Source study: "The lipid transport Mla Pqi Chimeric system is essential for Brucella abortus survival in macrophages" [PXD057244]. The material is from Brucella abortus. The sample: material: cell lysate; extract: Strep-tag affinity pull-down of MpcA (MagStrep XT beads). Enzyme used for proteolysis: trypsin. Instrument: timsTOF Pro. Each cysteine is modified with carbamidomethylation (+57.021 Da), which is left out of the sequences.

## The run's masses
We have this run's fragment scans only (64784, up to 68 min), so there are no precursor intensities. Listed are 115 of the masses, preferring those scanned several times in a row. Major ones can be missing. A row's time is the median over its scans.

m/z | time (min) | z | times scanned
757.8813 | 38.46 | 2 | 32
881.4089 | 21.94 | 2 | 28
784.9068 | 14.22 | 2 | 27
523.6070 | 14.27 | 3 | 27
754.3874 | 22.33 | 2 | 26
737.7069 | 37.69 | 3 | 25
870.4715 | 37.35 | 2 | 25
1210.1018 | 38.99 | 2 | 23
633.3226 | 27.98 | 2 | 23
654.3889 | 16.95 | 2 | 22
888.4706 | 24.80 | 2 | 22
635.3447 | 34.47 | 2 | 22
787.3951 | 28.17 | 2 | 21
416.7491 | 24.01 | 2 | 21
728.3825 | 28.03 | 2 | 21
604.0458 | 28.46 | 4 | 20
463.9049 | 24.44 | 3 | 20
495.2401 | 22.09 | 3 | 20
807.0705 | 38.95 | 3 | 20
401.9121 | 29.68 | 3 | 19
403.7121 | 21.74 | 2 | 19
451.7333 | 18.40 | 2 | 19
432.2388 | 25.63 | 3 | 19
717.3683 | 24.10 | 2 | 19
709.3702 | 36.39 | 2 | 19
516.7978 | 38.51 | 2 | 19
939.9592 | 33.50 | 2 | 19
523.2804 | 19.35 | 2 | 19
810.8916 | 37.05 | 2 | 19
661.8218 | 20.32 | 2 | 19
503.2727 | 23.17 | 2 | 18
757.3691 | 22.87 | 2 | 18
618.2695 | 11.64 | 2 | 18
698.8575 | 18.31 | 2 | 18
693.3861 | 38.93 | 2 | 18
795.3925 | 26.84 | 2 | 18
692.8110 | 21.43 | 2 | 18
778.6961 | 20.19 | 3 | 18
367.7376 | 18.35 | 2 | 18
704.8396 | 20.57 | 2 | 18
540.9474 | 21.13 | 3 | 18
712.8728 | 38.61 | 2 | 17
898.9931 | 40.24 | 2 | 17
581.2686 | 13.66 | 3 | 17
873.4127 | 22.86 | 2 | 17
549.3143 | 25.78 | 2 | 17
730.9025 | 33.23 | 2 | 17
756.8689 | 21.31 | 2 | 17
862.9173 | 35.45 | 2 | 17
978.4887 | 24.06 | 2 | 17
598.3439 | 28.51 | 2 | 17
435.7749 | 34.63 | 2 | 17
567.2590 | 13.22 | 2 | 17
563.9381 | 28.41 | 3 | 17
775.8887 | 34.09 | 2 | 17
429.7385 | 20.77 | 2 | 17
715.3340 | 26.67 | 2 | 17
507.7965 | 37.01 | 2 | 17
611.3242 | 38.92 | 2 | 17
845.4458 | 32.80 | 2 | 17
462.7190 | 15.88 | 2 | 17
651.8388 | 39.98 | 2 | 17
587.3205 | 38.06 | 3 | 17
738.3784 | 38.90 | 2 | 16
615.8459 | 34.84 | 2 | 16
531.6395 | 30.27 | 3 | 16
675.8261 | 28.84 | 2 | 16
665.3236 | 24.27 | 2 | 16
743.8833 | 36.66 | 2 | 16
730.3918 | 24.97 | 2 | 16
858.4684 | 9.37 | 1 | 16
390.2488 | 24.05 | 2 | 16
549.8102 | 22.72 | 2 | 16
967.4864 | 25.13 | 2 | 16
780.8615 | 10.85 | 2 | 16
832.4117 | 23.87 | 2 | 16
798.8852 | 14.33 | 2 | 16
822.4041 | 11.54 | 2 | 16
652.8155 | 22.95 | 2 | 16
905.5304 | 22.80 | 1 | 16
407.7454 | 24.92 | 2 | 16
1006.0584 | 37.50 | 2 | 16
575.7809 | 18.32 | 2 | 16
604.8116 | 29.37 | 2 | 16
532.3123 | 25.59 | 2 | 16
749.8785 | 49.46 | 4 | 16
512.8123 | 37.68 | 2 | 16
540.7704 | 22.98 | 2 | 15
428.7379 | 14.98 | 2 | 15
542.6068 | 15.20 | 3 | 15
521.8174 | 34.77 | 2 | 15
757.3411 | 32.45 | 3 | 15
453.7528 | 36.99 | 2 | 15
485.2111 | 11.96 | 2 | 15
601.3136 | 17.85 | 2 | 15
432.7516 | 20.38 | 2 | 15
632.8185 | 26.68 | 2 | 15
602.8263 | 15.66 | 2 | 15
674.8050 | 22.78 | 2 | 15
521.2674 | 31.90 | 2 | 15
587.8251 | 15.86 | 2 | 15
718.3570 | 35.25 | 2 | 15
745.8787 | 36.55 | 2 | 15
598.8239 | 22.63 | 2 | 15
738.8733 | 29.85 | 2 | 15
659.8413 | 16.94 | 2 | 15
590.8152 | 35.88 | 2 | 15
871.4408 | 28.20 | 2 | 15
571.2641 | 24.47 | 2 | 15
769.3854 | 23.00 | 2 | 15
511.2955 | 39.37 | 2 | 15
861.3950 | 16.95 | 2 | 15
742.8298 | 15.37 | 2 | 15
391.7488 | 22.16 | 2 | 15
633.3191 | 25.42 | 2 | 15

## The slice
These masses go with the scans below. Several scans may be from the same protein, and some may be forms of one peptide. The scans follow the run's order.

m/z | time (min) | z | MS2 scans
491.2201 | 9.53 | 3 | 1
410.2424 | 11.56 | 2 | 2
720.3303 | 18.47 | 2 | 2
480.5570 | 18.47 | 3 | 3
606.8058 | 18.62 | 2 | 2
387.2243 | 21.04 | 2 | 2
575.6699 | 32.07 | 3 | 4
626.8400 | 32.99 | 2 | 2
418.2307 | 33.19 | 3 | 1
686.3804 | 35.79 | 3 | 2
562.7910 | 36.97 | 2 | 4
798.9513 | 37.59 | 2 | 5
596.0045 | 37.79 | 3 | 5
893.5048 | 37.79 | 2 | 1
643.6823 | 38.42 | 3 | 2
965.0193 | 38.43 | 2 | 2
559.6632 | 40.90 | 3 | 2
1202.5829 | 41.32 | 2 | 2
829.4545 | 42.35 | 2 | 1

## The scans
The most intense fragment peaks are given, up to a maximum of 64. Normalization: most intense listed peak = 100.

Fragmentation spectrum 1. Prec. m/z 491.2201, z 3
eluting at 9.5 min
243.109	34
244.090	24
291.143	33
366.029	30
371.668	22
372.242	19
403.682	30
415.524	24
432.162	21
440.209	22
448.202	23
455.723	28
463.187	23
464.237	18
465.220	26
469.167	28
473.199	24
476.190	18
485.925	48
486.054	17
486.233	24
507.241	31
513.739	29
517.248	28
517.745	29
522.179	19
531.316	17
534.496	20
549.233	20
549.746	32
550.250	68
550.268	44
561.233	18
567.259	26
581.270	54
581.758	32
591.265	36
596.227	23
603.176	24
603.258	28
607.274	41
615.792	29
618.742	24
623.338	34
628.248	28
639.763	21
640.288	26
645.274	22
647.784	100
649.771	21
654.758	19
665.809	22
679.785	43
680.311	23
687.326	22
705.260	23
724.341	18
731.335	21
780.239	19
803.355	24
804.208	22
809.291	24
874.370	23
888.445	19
Leading candidate: INM(ox)SHADHDLM(ox)R (prob. 90%)
From: Pyruvate kinase (pyk, Q57BD3)
Peak annotations: 517.25 -> y9-CH4SO^2, 517.75 -> y9-CH4SO^2 iso1, 549.23 -> y9^2, 550.27 -> y4, 647.78 -> y11-CH4SO^2, 679.79 -> y11^2, 687.33 -> y5

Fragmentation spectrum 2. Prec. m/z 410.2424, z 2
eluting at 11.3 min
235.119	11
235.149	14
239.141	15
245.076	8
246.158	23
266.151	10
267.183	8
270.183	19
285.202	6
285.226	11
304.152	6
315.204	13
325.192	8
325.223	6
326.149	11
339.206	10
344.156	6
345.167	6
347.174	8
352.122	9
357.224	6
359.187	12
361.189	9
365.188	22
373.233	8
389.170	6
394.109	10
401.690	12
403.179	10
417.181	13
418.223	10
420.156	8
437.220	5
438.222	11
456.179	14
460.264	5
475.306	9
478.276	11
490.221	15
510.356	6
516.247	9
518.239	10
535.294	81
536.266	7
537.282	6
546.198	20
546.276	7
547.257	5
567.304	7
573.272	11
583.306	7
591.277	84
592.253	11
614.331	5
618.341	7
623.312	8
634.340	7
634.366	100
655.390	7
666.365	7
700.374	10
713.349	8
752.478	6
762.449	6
Leading candidate: GKVGLMSK (prob. 99%)
From: Pyruvate kinase (pyk, Q57BD3)
Peak annotations: 267.18 -> b3-H2O, 270.18 -> VGL internal, 325.19 -> b4-NH3, 347.17 -> y3-H2O, 365.19 -> y3, 460.26 -> y4-H2O, 478.28 -> y4, 535.29 -> y5, 634.37 -> y6, 762.45 -> y7

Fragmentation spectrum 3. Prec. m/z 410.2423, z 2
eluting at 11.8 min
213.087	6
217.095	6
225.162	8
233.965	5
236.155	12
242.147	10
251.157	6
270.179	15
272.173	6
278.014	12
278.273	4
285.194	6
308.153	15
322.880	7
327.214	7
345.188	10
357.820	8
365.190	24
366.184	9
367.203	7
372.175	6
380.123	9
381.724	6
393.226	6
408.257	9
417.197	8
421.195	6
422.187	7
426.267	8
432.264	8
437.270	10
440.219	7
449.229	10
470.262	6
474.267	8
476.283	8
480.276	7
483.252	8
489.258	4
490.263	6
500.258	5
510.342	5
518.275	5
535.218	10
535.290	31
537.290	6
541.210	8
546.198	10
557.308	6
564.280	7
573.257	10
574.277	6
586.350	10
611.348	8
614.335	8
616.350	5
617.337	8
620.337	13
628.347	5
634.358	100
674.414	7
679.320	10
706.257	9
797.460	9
The same precursor as scan 2. The peaks in common include that scan's y3, y5 and y6.
Leading candidate: GKVGLMSK (prob. 95%)
From: Pyruvate kinase (pyk, Q57BD3)
Peak annotations: 270.18 -> VGL internal, 285.19 -> b3, 365.19 -> y3, 381.72 -> y7^2, 535.29 -> y5, 616.35 -> y6-H2O, 617.34 -> y6-NH3, 634.36 -> y6

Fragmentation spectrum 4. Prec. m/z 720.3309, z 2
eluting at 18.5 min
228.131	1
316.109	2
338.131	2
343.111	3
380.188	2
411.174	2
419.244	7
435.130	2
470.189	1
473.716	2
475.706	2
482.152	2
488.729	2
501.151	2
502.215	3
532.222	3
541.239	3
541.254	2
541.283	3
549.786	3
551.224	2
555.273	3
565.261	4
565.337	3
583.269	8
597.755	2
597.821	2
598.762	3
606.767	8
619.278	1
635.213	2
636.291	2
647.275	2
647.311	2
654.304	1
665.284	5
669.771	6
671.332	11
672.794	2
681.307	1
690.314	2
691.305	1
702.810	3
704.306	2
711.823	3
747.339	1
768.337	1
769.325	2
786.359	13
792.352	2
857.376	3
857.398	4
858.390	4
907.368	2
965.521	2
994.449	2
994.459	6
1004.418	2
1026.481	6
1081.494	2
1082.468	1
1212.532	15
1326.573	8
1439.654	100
Leading candidate: INMSHADHDLMR (prob. 99%)
From: Pyruvate kinase (pyk, Q57BD3)
Peak annotations: 228.13 -> b2, 419.24 -> y3, 488.73 -> y8-H2O^2, 502.22 -> b9-H2O^2, 541.24 -> y9^2, 555.27 -> a5, 565.26 -> b5-H2O, 583.27 -> b5, 597.76 -> y10-H2O^2, 606.77 -> y10^2, 636.29 -> b6-H2O, 654.30 -> b6, 671.33 -> y5, 711.82 -> precursor-NH3^2, 768.34 -> y6-H2O, 769.33 -> b7, 786.36 -> y6, 857.40 -> y7, 994.45 -> y8, 1081.49 -> y9, 1212.53 -> y10, 1326.57 -> y11, 1439.65 -> precursor

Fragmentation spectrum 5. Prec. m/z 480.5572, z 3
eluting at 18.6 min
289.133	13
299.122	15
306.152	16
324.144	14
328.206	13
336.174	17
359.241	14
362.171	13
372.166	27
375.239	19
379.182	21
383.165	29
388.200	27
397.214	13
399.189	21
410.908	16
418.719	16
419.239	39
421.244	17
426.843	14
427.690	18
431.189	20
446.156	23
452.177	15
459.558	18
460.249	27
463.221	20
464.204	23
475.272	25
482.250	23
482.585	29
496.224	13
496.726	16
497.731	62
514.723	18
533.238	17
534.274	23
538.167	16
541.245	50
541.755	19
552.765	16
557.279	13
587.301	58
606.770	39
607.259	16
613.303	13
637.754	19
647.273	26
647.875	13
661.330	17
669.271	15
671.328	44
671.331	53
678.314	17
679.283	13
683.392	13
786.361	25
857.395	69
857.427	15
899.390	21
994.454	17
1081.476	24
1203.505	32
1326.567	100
The same neutral mass as scan 4, in a different charge state and at about the same time. Shared peaks include scan 4's y5, y6, y7, y8, y9, y9^2, y10^2 and y11.
Leading candidate: INMSHADHDLMR (prob. 99%)
From: Pyruvate kinase (pyk, Q57BD3)
Peak annotations: 289.13 -> y2-NH3, 336.17 -> y5^2, 419.24 -> y3, 497.73 -> y8^2, 534.27 -> y4, 541.25 -> y9^2, 606.77 -> y10^2, 671.33 -> y5, 786.36 -> y6, 857.40 -> y7, 994.45 -> y8, 1081.48 -> y9, 1326.57 -> y11

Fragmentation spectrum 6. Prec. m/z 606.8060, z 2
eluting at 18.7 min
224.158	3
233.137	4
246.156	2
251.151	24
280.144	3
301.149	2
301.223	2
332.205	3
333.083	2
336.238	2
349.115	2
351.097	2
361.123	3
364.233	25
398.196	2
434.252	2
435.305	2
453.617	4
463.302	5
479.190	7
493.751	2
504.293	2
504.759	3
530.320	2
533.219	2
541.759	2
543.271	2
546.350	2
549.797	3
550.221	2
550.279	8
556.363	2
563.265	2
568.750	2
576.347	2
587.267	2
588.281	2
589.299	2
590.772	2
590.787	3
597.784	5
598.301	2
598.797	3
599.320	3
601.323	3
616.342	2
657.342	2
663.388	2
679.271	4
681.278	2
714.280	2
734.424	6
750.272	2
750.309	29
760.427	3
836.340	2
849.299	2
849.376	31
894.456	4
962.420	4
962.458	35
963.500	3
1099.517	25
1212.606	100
Leading candidate: LHLVAEACDGK (prob. 99%)
From: Pyruvate kinase (pyk, Q57BD3)
Peak annotations: 233.14 -> b2-H2O, 251.15 -> b2, 301.15 -> y3-H2O, 333.08 -> CDG internal, 336.24 -> a3, 364.23 -> b3, 435.31 -> a4, 463.30 -> b4, 479.19 -> y4, 550.22 -> y5, 663.39 -> b6, 679.27 -> y6, 734.42 -> b7, 750.31 -> y7, 849.38 -> y8, 894.46 -> b8, 962.46 -> y9, 1099.52 -> y10, 1212.61 -> precursor

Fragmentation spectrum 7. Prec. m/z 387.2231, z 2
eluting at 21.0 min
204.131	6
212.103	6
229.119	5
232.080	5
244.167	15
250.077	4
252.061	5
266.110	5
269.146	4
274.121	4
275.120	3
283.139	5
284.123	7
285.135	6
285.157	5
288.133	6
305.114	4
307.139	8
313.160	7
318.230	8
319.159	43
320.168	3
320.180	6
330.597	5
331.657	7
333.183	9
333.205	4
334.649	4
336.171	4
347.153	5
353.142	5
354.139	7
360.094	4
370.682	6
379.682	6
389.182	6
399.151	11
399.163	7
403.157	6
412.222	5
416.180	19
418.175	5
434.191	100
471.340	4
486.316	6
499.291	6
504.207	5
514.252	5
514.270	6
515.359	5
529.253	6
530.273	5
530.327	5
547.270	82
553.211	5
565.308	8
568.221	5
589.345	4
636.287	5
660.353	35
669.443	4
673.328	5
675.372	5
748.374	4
Leading candidate: LLIDDGK (prob. 99%)
From: Pyruvate kinase (pyk, Q57BD3)
Peak annotations: 204.13 -> y2, 229.12 -> ID internal, 319.16 -> y3, 416.18 -> y4-H2O, 434.19 -> y4, 529.25 -> y5-H2O, 547.27 -> y5, 660.35 -> y6

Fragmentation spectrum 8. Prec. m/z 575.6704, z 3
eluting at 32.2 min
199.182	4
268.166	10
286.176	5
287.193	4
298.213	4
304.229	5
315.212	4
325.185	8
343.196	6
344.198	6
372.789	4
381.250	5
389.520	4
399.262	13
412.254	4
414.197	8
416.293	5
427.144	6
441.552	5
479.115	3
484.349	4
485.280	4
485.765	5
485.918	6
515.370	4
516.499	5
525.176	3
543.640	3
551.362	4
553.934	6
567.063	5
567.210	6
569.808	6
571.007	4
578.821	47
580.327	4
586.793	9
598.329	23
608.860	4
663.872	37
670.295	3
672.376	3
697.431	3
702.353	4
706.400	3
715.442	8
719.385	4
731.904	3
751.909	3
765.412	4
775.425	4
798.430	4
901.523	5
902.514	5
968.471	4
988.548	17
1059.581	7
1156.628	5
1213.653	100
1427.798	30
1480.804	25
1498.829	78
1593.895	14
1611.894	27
Leading candidate: ILATLGPASGEEAVIRK (prob. 99%)
From: Pyruvate kinase (pyk, Q57BD3)
Peak annotations: 199.18 -> a2, 268.17 -> LGP internal, 286.18 -> LAT internal, 298.21 -> b3, 343.20 -> ATLG internal, 381.25 -> b4-H2O, 399.26 -> b4, 416.29 -> y3, 485.77 -> y9-H2O^2, 515.37 -> y4, 551.36 -> b6-H2O, 569.81 -> y11-H2O^2, 578.82 -> y11^2, 598.33 -> y12-H2O^2, 663.87 -> y13^2, 697.43 -> y6-H2O, 715.44 -> y6, 901.52 -> y8, 988.55 -> y9, 1059.58 -> y10, 1156.63 -> y11, 1213.65 -> y12, 1427.80 -> y14, 1480.80 -> y15-H2O, 1498.83 -> y15, 1593.90 -> y16-H2O, 1611.89 -> y16

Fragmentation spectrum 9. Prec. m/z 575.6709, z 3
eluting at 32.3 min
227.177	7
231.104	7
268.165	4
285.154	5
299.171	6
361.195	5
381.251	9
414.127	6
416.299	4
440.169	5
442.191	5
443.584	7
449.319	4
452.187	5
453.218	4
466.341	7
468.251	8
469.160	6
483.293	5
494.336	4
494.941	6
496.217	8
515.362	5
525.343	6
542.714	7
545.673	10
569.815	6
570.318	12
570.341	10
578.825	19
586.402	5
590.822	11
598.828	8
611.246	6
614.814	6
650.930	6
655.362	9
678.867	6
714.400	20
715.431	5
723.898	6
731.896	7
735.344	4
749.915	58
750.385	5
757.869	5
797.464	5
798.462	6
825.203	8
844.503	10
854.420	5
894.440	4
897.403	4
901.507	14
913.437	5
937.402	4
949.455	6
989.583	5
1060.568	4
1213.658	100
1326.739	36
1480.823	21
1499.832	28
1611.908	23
Same precursor as scan 8 and at about the same time. Recurring here: that scan's y3, y4, y8, y11^2, y12 and y16.
Leading candidate: ILATLGPASGEEAVIRK (prob. 99%)
From: Pyruvate kinase (pyk, Q57BD3)
Peak annotations: 227.18 -> b2, 268.17 -> LGP internal, 381.25 -> b4-H2O, 416.30 -> y3, 442.19 -> PASGE internal, 494.34 -> b5-H2O, 515.36 -> y4, 569.82 -> y11-H2O^2, 578.83 -> y11^2, 586.40 -> y5, 598.83 -> y12-NH3^2, 655.36 -> y13-NH3^2, 714.40 -> y14^2, 749.92 -> y15^2, 797.46 -> y16-H2O^2, 844.50 -> y7, 901.51 -> y8, 1213.66 -> y12, 1326.74 -> y13, 1480.82 -> y15-H2O, 1611.91 -> y16

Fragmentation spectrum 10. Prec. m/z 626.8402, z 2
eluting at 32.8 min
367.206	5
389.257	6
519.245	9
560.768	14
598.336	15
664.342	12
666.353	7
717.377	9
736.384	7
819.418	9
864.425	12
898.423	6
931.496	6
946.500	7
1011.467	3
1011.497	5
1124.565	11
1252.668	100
Leading candidate: KLFEAGADVFR (prob. 99%)
From: Pyruvate kinase (pyk, Q57BD3)
Peak annotations: 389.26 -> b3, 664.34 -> y6, 717.38 -> y7-H2O, 864.43 -> y8, 931.50 -> b9, 1011.50 -> y9, 1124.57 -> y10, 1252.67 -> precursor

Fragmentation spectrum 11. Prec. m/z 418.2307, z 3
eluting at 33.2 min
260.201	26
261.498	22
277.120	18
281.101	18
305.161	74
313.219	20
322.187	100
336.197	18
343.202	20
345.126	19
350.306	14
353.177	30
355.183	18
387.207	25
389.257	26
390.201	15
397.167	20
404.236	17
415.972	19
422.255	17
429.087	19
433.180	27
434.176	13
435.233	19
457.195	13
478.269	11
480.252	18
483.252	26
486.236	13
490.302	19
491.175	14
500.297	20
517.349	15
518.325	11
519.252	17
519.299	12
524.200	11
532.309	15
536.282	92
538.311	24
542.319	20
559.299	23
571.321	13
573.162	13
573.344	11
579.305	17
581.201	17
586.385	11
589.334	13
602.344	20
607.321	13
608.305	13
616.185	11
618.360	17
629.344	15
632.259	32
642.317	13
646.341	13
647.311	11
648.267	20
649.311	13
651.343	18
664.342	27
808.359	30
Leading candidate: KLFEAGADVFR (prob. 99%)
From: Pyruvate kinase (pyk, Q57BD3)
Peak annotations: 305.16 -> y2-NH3, 322.19 -> y2, 389.26 -> b3, 390.20 -> LFE internal, 519.25 -> y4-NH3, 536.28 -> y4, 571.32 -> b5-H2O, 589.33 -> b5, 607.32 -> y5, 647.31 -> y6-NH3, 664.34 -> y6

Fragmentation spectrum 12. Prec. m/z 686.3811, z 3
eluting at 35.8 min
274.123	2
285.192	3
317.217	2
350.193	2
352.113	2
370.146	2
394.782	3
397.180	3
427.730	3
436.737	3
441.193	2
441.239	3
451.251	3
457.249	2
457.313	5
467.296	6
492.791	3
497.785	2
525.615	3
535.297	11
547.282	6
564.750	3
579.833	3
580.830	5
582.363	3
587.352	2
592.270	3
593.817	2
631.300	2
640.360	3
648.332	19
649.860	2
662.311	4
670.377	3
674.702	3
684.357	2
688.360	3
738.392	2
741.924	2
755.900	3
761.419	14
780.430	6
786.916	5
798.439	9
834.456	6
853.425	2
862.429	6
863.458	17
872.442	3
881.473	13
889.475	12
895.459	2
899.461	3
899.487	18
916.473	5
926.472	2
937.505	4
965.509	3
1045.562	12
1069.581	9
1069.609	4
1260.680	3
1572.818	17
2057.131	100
Leading candidate: KGVSLPDTTLGVGALTEKDR (prob. 99%)
From: Pyruvate kinase (pyk, Q57BD3)
Peak annotations: 285.19 -> b3, 441.24 -> b9-H2O^2, 467.30 -> b5-H2O, 497.79 -> b10-H2O^2, 535.30 -> b11^2, 547.28 -> y4, 579.83 -> y11^2, 582.36 -> b6, 631.30 -> y5-NH3, 640.36 -> b14-NH3^2, 648.33 -> y5, 738.39 -> y14^2, 761.42 -> y6, 780.43 -> b8-H2O, 786.92 -> y15^2, 798.44 -> b8, 834.46 -> y16-H2O^2, 872.44 -> y8-NH3, 881.47 -> b9-H2O, 889.48 -> y8, 899.49 -> b9, 1045.56 -> y10, 1069.58 -> b11, 1572.82 -> y15, 2057.13 -> precursor

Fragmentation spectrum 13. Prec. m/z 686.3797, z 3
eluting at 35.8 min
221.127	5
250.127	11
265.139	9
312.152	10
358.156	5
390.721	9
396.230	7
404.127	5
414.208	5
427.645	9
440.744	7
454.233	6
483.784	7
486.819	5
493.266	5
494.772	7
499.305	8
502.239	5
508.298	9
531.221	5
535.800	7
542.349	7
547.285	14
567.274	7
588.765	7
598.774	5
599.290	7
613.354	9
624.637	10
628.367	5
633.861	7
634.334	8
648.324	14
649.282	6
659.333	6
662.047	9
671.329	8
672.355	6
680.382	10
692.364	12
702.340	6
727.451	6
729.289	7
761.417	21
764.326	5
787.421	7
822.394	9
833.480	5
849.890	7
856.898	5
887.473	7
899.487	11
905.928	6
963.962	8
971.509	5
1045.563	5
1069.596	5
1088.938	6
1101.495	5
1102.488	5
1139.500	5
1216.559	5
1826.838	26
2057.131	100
Same precursor as scan 12 and at about the same time. The peaks in common include scan 12's b9, b11, y4, y5, y6 and y10.
Leading candidate: KGVSLPDTTLGVGALTEKDR (prob. 90%)
From: Pyruvate kinase (pyk, Q57BD3)
Peak annotations: 265.14 -> y4-H2O^2, 390.72 -> b8-H2O^2, 494.77 -> y9^2, 547.29 -> y4, 613.35 -> b13^2, 648.32 -> y5, 672.36 -> y13-NH3^2, 680.38 -> precursor-H2O^3, 761.42 -> y6, 899.49 -> b9, 971.51 -> y9-NH3, 1045.56 -> y10, 1069.60 -> b11, 2057.13 -> precursor

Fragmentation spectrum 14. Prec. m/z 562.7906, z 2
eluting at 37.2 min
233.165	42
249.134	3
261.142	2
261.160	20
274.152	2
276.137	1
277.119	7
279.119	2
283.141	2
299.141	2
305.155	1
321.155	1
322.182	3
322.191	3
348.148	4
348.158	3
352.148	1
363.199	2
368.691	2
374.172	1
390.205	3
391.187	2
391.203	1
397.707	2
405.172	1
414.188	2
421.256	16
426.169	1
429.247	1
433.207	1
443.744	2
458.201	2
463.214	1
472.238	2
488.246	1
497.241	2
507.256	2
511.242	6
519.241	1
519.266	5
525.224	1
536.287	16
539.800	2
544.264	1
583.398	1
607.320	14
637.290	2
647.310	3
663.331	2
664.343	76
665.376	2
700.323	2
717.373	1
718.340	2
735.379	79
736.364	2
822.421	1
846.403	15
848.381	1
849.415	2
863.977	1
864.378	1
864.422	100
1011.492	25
Relative to scan 10, the neutral mass is about 128.10 Da lighter. Shared peaks include scan 10's y6, y8 and y9. Moved by the same mass: that scan's b3 to 261.16 (b2 here).
Leading candidate: LFEAGADVFR (prob. 99%)
From: Pyruvate kinase (pyk, Q57BD3)
Peak annotations: 233.17 -> a2, 261.16 -> b2, 277.12 -> FE internal, 322.19 -> y2, 348.16 -> FEA internal, 390.21 -> b3, 421.26 -> y3, 433.21 -> ADVF internal, 497.24 -> y9-H2O^2, 536.29 -> y4, 607.32 -> y5, 647.31 -> y6-NH3, 664.34 -> y6, 717.37 -> y7-H2O, 735.38 -> y7, 846.40 -> y8-H2O, 864.42 -> y8, 1011.49 -> y9

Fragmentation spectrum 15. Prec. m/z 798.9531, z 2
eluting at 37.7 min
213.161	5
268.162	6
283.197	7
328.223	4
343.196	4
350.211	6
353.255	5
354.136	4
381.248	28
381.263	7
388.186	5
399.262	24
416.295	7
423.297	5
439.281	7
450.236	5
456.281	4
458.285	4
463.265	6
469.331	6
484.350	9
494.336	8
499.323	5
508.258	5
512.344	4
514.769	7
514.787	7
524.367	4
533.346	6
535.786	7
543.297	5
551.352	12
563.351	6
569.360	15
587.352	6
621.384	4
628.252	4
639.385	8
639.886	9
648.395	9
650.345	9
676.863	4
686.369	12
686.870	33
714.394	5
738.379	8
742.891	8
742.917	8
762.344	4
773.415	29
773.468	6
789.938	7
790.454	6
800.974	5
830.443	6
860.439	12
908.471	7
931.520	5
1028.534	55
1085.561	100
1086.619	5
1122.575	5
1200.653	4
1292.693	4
Against scan 8, the neutral mass is about 128.10 Da lighter. Recurring here: scan 8's b4. Shifted by that mass, divided by the ion's charge: scan 8's y6 to 587.35 (y5 here), y8 to 773.42 (y7 here), y9 to 860.44 (y8 here), y11 to 1028.53 (y10 here), y11^2 to 514.77 (y10^2 here).
Leading candidate: ILATLGPASGEEAVIR (prob. 90%)
From: Pyruvate kinase (pyk, Q57BD3)
Peak annotations: 213.16 -> VI internal, 343.20 -> ATLG internal, 381.25 -> b4-H2O, 399.26 -> b4, 484.35 -> a5, 494.34 -> b5-H2O, 512.34 -> b5, 514.77 -> y10^2, 551.35 -> b6-H2O, 569.36 -> b6, 587.35 -> y5, 650.35 -> y13^2, 676.86 -> y14-H2O^2, 773.42 -> y7, 789.94 -> precursor-H2O^2, 860.44 -> y8, 1028.53 -> y10, 1085.56 -> y11

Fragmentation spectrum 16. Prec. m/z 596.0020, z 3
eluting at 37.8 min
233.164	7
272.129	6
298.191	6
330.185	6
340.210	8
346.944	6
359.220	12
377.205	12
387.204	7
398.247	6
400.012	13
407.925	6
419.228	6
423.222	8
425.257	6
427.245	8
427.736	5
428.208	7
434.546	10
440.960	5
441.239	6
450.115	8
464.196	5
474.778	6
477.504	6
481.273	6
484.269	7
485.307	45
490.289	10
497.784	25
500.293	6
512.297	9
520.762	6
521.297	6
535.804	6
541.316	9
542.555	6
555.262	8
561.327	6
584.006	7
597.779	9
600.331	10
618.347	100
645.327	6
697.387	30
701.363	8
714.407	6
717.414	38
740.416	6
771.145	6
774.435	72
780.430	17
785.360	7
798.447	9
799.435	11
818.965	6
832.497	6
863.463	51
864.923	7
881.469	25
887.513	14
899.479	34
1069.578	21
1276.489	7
Relative to scan 13, the neutral mass is about 271.13 Da lighter. Shared peaks include that scan's b9 and b11. Shifted by that mass: scan 13's y6 to 490.29 (y4 here), y10 to 774.44 (y8 here).
Leading candidate: KGVSLPDTTLGVGALTEK (prob. 99%)
From: Pyruvate kinase (pyk, Q57BD3)
Peak annotations: 377.21 -> y3, 441.24 -> b9-H2O^2, 485.31 -> b5, 490.29 -> y4, 497.78 -> b10-H2O^2, 561.33 -> y5, 600.33 -> y6-H2O, 618.35 -> y6, 697.39 -> b7, 717.41 -> y7, 774.44 -> y8, 780.43 -> b8-H2O, 798.45 -> b8, 881.47 -> b9-H2O, 887.51 -> y9, 899.48 -> b9, 1069.58 -> b11

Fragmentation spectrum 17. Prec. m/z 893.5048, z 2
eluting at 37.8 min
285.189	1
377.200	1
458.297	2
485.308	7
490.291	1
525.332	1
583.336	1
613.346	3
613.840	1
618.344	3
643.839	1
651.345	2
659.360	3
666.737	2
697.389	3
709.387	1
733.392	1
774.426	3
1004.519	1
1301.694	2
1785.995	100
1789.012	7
Same neutral mass as scan 16, at another charge and at about the same time. The peaks in common include that scan's b5, b7, y3, y4, y6 and y8.
Leading candidate: KGVSLPDTTLGVGALTEK (prob. 90%)
From: Pyruvate kinase (pyk, Q57BD3)
Peak annotations: 285.19 -> b3, 377.20 -> y3, 485.31 -> b5, 490.29 -> y4, 613.35 -> b13^2, 618.34 -> y6, 651.35 -> y13^2, 697.39 -> b7, 774.43 -> y8, 1301.69 -> y13, 1786.00 -> precursor

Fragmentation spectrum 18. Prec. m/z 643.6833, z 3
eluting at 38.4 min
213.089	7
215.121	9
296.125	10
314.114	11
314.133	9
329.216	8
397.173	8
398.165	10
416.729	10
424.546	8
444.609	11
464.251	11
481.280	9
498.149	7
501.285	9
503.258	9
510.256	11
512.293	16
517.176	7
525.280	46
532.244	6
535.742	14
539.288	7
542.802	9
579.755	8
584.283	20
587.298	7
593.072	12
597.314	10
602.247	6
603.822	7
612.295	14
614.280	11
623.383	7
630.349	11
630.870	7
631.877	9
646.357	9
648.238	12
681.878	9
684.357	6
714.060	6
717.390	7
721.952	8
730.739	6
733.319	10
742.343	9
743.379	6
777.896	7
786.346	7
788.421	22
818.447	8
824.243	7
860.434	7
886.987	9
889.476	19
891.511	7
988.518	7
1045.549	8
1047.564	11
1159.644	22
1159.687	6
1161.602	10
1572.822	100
Against scan 12, this peptide measures about 128.09 Da lighter. The peaks in common include that scan's y8, y10 and y15.
Leading candidate: GVSLPDTTLGVGALTEKDR (prob. 90%)
From: Pyruvate kinase (pyk, Q57BD3)
Peak annotations: 296.13 -> PDT-H2O internal, 314.13 -> PDT internal, 416.73 -> y7^2, 630.35 -> y12^2, 777.90 -> y15-H2O^2, 886.99 -> y17^2, 889.48 -> y8, 1045.55 -> y10, 1572.82 -> y15

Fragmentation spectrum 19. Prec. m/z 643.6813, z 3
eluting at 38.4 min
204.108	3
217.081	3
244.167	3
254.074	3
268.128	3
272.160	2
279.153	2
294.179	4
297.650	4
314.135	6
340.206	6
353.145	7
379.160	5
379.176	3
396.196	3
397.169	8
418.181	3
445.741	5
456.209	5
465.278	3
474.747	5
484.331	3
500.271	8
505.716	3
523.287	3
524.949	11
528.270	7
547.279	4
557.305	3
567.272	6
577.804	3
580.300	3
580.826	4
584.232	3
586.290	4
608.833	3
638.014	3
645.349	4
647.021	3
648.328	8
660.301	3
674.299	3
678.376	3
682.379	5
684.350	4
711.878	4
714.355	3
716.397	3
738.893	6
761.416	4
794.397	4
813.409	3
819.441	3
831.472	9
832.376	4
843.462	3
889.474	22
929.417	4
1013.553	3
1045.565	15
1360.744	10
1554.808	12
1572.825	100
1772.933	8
Same precursor as scan 18 and at about the same time. The peaks in common include that scan's y8, y10 and y15.
Leading candidate: GVSLPDTTLGVGALTEKDR (prob. 99%)
From: Pyruvate kinase (pyk, Q57BD3)
Peak annotations: 217.08 -> DT internal, 272.16 -> TLG internal, 314.14 -> PDT internal, 523.29 -> y10^2, 528.27 -> PDTTL internal, 547.28 -> y4, 648.33 -> y5, 761.42 -> y6, 843.46 -> y16^2, 889.47 -> y8, 1045.57 -> y10, 1360.74 -> y13, 1554.81 -> y15-H2O, 1572.83 -> y15, 1772.93 -> y17

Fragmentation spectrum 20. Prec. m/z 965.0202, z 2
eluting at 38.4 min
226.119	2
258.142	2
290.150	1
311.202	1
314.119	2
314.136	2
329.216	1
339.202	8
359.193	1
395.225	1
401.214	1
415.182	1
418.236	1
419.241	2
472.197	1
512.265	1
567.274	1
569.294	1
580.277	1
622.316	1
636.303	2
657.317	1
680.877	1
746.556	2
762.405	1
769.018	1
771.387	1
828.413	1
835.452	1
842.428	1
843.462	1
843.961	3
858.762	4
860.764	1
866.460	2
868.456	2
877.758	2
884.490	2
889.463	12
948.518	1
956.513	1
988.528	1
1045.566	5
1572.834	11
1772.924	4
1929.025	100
The same neutral mass as scan 18, at another charge and at about the same time. Recurring here: scan 18's y8, y10 and y15.
Leading candidate: GVSLPDTTLGVGALTEKDR (prob. 99%)
From: Pyruvate kinase (pyk, Q57BD3)
Peak annotations: 226.12 -> b3-H2O, 290.15 -> y2, 314.14 -> PDT internal, 339.20 -> b4-H2O, 359.19 -> TEK internal, 401.21 -> y3-NH3, 415.18 -> PDTT internal, 418.24 -> y3, 569.29 -> b6, 680.88 -> y13^2, 771.39 -> b8, 843.46 -> y16^2, 866.46 -> b9-H2O, 884.49 -> b9, 889.46 -> y8, 956.51 -> precursor-NH3^2, 988.53 -> y9, 1045.57 -> y10, 1572.83 -> y15, 1772.92 -> y17, 1929.03 -> precursor

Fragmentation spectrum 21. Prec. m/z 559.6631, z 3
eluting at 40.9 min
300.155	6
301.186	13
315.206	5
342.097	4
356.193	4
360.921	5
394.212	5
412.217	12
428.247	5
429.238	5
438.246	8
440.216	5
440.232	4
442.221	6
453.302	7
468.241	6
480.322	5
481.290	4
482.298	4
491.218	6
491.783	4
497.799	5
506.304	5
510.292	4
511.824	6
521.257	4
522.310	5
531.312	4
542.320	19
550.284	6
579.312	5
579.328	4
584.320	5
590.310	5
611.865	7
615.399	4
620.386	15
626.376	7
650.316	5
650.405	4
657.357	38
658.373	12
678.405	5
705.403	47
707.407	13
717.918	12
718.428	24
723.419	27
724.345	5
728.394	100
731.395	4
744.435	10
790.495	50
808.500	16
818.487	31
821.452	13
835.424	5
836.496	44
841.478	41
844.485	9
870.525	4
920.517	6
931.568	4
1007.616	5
Leading candidate: ELGRPIGILADLQGPK (prob. 99%)
From: Pyruvate kinase (pyk, Q57BD3)
Peak annotations: 300.16 -> b3, 301.19 -> y3, 356.19 -> y7-NH3^2, 412.22 -> y4-NH3, 429.24 -> y4, 438.25 -> b4-H2O, 506.30 -> y10^2, 542.32 -> y5, 657.36 -> y6, 705.40 -> b7-H2O, 717.92 -> y14^2, 723.42 -> b7, 728.39 -> y7, 808.50 -> a8, 818.49 -> b8-H2O, 836.50 -> b8, 841.48 -> y8, 931.57 -> b9-H2O

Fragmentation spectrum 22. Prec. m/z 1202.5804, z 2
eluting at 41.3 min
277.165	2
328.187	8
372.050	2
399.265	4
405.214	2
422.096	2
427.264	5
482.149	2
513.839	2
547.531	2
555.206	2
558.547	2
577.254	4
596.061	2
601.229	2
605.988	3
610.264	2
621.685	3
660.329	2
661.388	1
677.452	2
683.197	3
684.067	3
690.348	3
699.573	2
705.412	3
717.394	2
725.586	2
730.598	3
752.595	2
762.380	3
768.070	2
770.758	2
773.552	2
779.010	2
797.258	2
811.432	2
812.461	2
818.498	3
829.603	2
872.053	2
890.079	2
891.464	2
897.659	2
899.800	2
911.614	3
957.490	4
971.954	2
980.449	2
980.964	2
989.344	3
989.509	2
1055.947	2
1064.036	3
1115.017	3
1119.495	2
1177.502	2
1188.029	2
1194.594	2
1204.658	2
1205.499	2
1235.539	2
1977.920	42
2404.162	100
Leading candidate: VDLVPGQTFTLDNNEALGDETR (prob. 90%)
From: Pyruvate kinase (pyk, Q57BD3)
Peak annotations: 328.19 -> b3, 405.21 -> y3, 577.25 -> y5, 690.35 -> y6, 957.49 -> b9, 980.45 -> y18-H2O^2, 980.96 -> y18-NH3^2, 1977.92 -> y18, 2404.16 -> precursor

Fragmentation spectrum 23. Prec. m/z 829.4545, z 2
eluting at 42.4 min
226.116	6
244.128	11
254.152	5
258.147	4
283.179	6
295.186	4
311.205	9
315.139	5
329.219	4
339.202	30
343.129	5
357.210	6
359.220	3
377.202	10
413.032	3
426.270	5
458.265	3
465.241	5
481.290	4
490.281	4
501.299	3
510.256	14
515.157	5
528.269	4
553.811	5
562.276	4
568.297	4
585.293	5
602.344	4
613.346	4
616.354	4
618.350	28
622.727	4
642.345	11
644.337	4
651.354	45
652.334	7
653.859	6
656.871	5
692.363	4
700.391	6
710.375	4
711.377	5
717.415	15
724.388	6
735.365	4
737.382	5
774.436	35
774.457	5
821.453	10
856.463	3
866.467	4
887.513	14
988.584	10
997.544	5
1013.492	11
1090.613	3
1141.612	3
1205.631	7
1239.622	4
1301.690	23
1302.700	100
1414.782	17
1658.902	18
Compared with scan 16, the neutral mass is about 128.09 Da lighter. Recurring here: scan 16's y3, y4, y6, y7, y8 and y9. Shifted by that mass: scan 16's b5 to 357.21 (b4 here).
Leading candidate: GVSLPDTTLGVGALTEK (prob. 99%)
From: Pyruvate kinase (pyk, Q57BD3)
Peak annotations: 226.12 -> b3-H2O, 244.13 -> b3, 258.15 -> y2-H2O, 329.22 -> a4, 339.20 -> b4-H2O, 357.21 -> b4, 377.20 -> y3, 490.28 -> y4, 528.27 -> PDTTL internal, 618.35 -> y6, 642.35 -> y13-H2O^2, 651.35 -> y13^2, 652.33 -> b7-H2O, 700.39 -> y7-NH3, 717.42 -> y7, 774.44 -> y8, 866.47 -> b9-H2O, 887.51 -> y9, 988.58 -> y10, 1301.69 -> y13, 1414.78 -> y14

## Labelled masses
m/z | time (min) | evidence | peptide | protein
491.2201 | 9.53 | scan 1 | INM(ox)SHADHDLM(ox)R | pyk
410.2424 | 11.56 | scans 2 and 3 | GKVGLMSK | pyk
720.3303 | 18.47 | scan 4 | INMSHADHDLMR | pyk
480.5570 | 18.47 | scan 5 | INMSHADHDLMR | pyk
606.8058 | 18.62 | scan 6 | LHLVAEACDGK | pyk
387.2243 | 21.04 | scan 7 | LLIDDGK | pyk
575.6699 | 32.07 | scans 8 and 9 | ILATLGPASGEEAVIRK | pyk
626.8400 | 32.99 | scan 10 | KLFEAGADVFR | pyk
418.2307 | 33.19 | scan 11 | KLFEAGADVFR | pyk
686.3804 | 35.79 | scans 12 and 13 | KGVSLPDTTLGVGALTEKDR | pyk
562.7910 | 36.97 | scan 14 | LFEAGADVFR | pyk
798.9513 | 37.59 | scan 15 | ILATLGPASGEEAVIR | pyk
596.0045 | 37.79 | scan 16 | KGVSLPDTTLGVGALTEK | pyk
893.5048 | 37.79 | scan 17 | KGVSLPDTTLGVGALTEK | pyk
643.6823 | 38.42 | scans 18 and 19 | GVSLPDTTLGVGALTEKDR | pyk
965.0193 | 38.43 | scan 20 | GVSLPDTTLGVGALTEKDR | pyk
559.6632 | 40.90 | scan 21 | ELGRPIGILADLQGPK | pyk
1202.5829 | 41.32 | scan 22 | VDLVPGQTFTLDNNEALGDETR | pyk
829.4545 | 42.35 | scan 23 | GVSLPDTTLGVGALTEK | pyk

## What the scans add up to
- Scans 1, 2, 3, 4, 5, 6, 7, 8, 9, 10, 11, 12, 13, 14, 15, 16, 17, 18, 19, 20, 21, 22 and 23: 14 peptides of Pyruvate kinase (pyk, Q57BD3). These scans cover residues 9-47, 59-74, 85-106, 124-141, 157-176 and 210-217 of its 478 residues.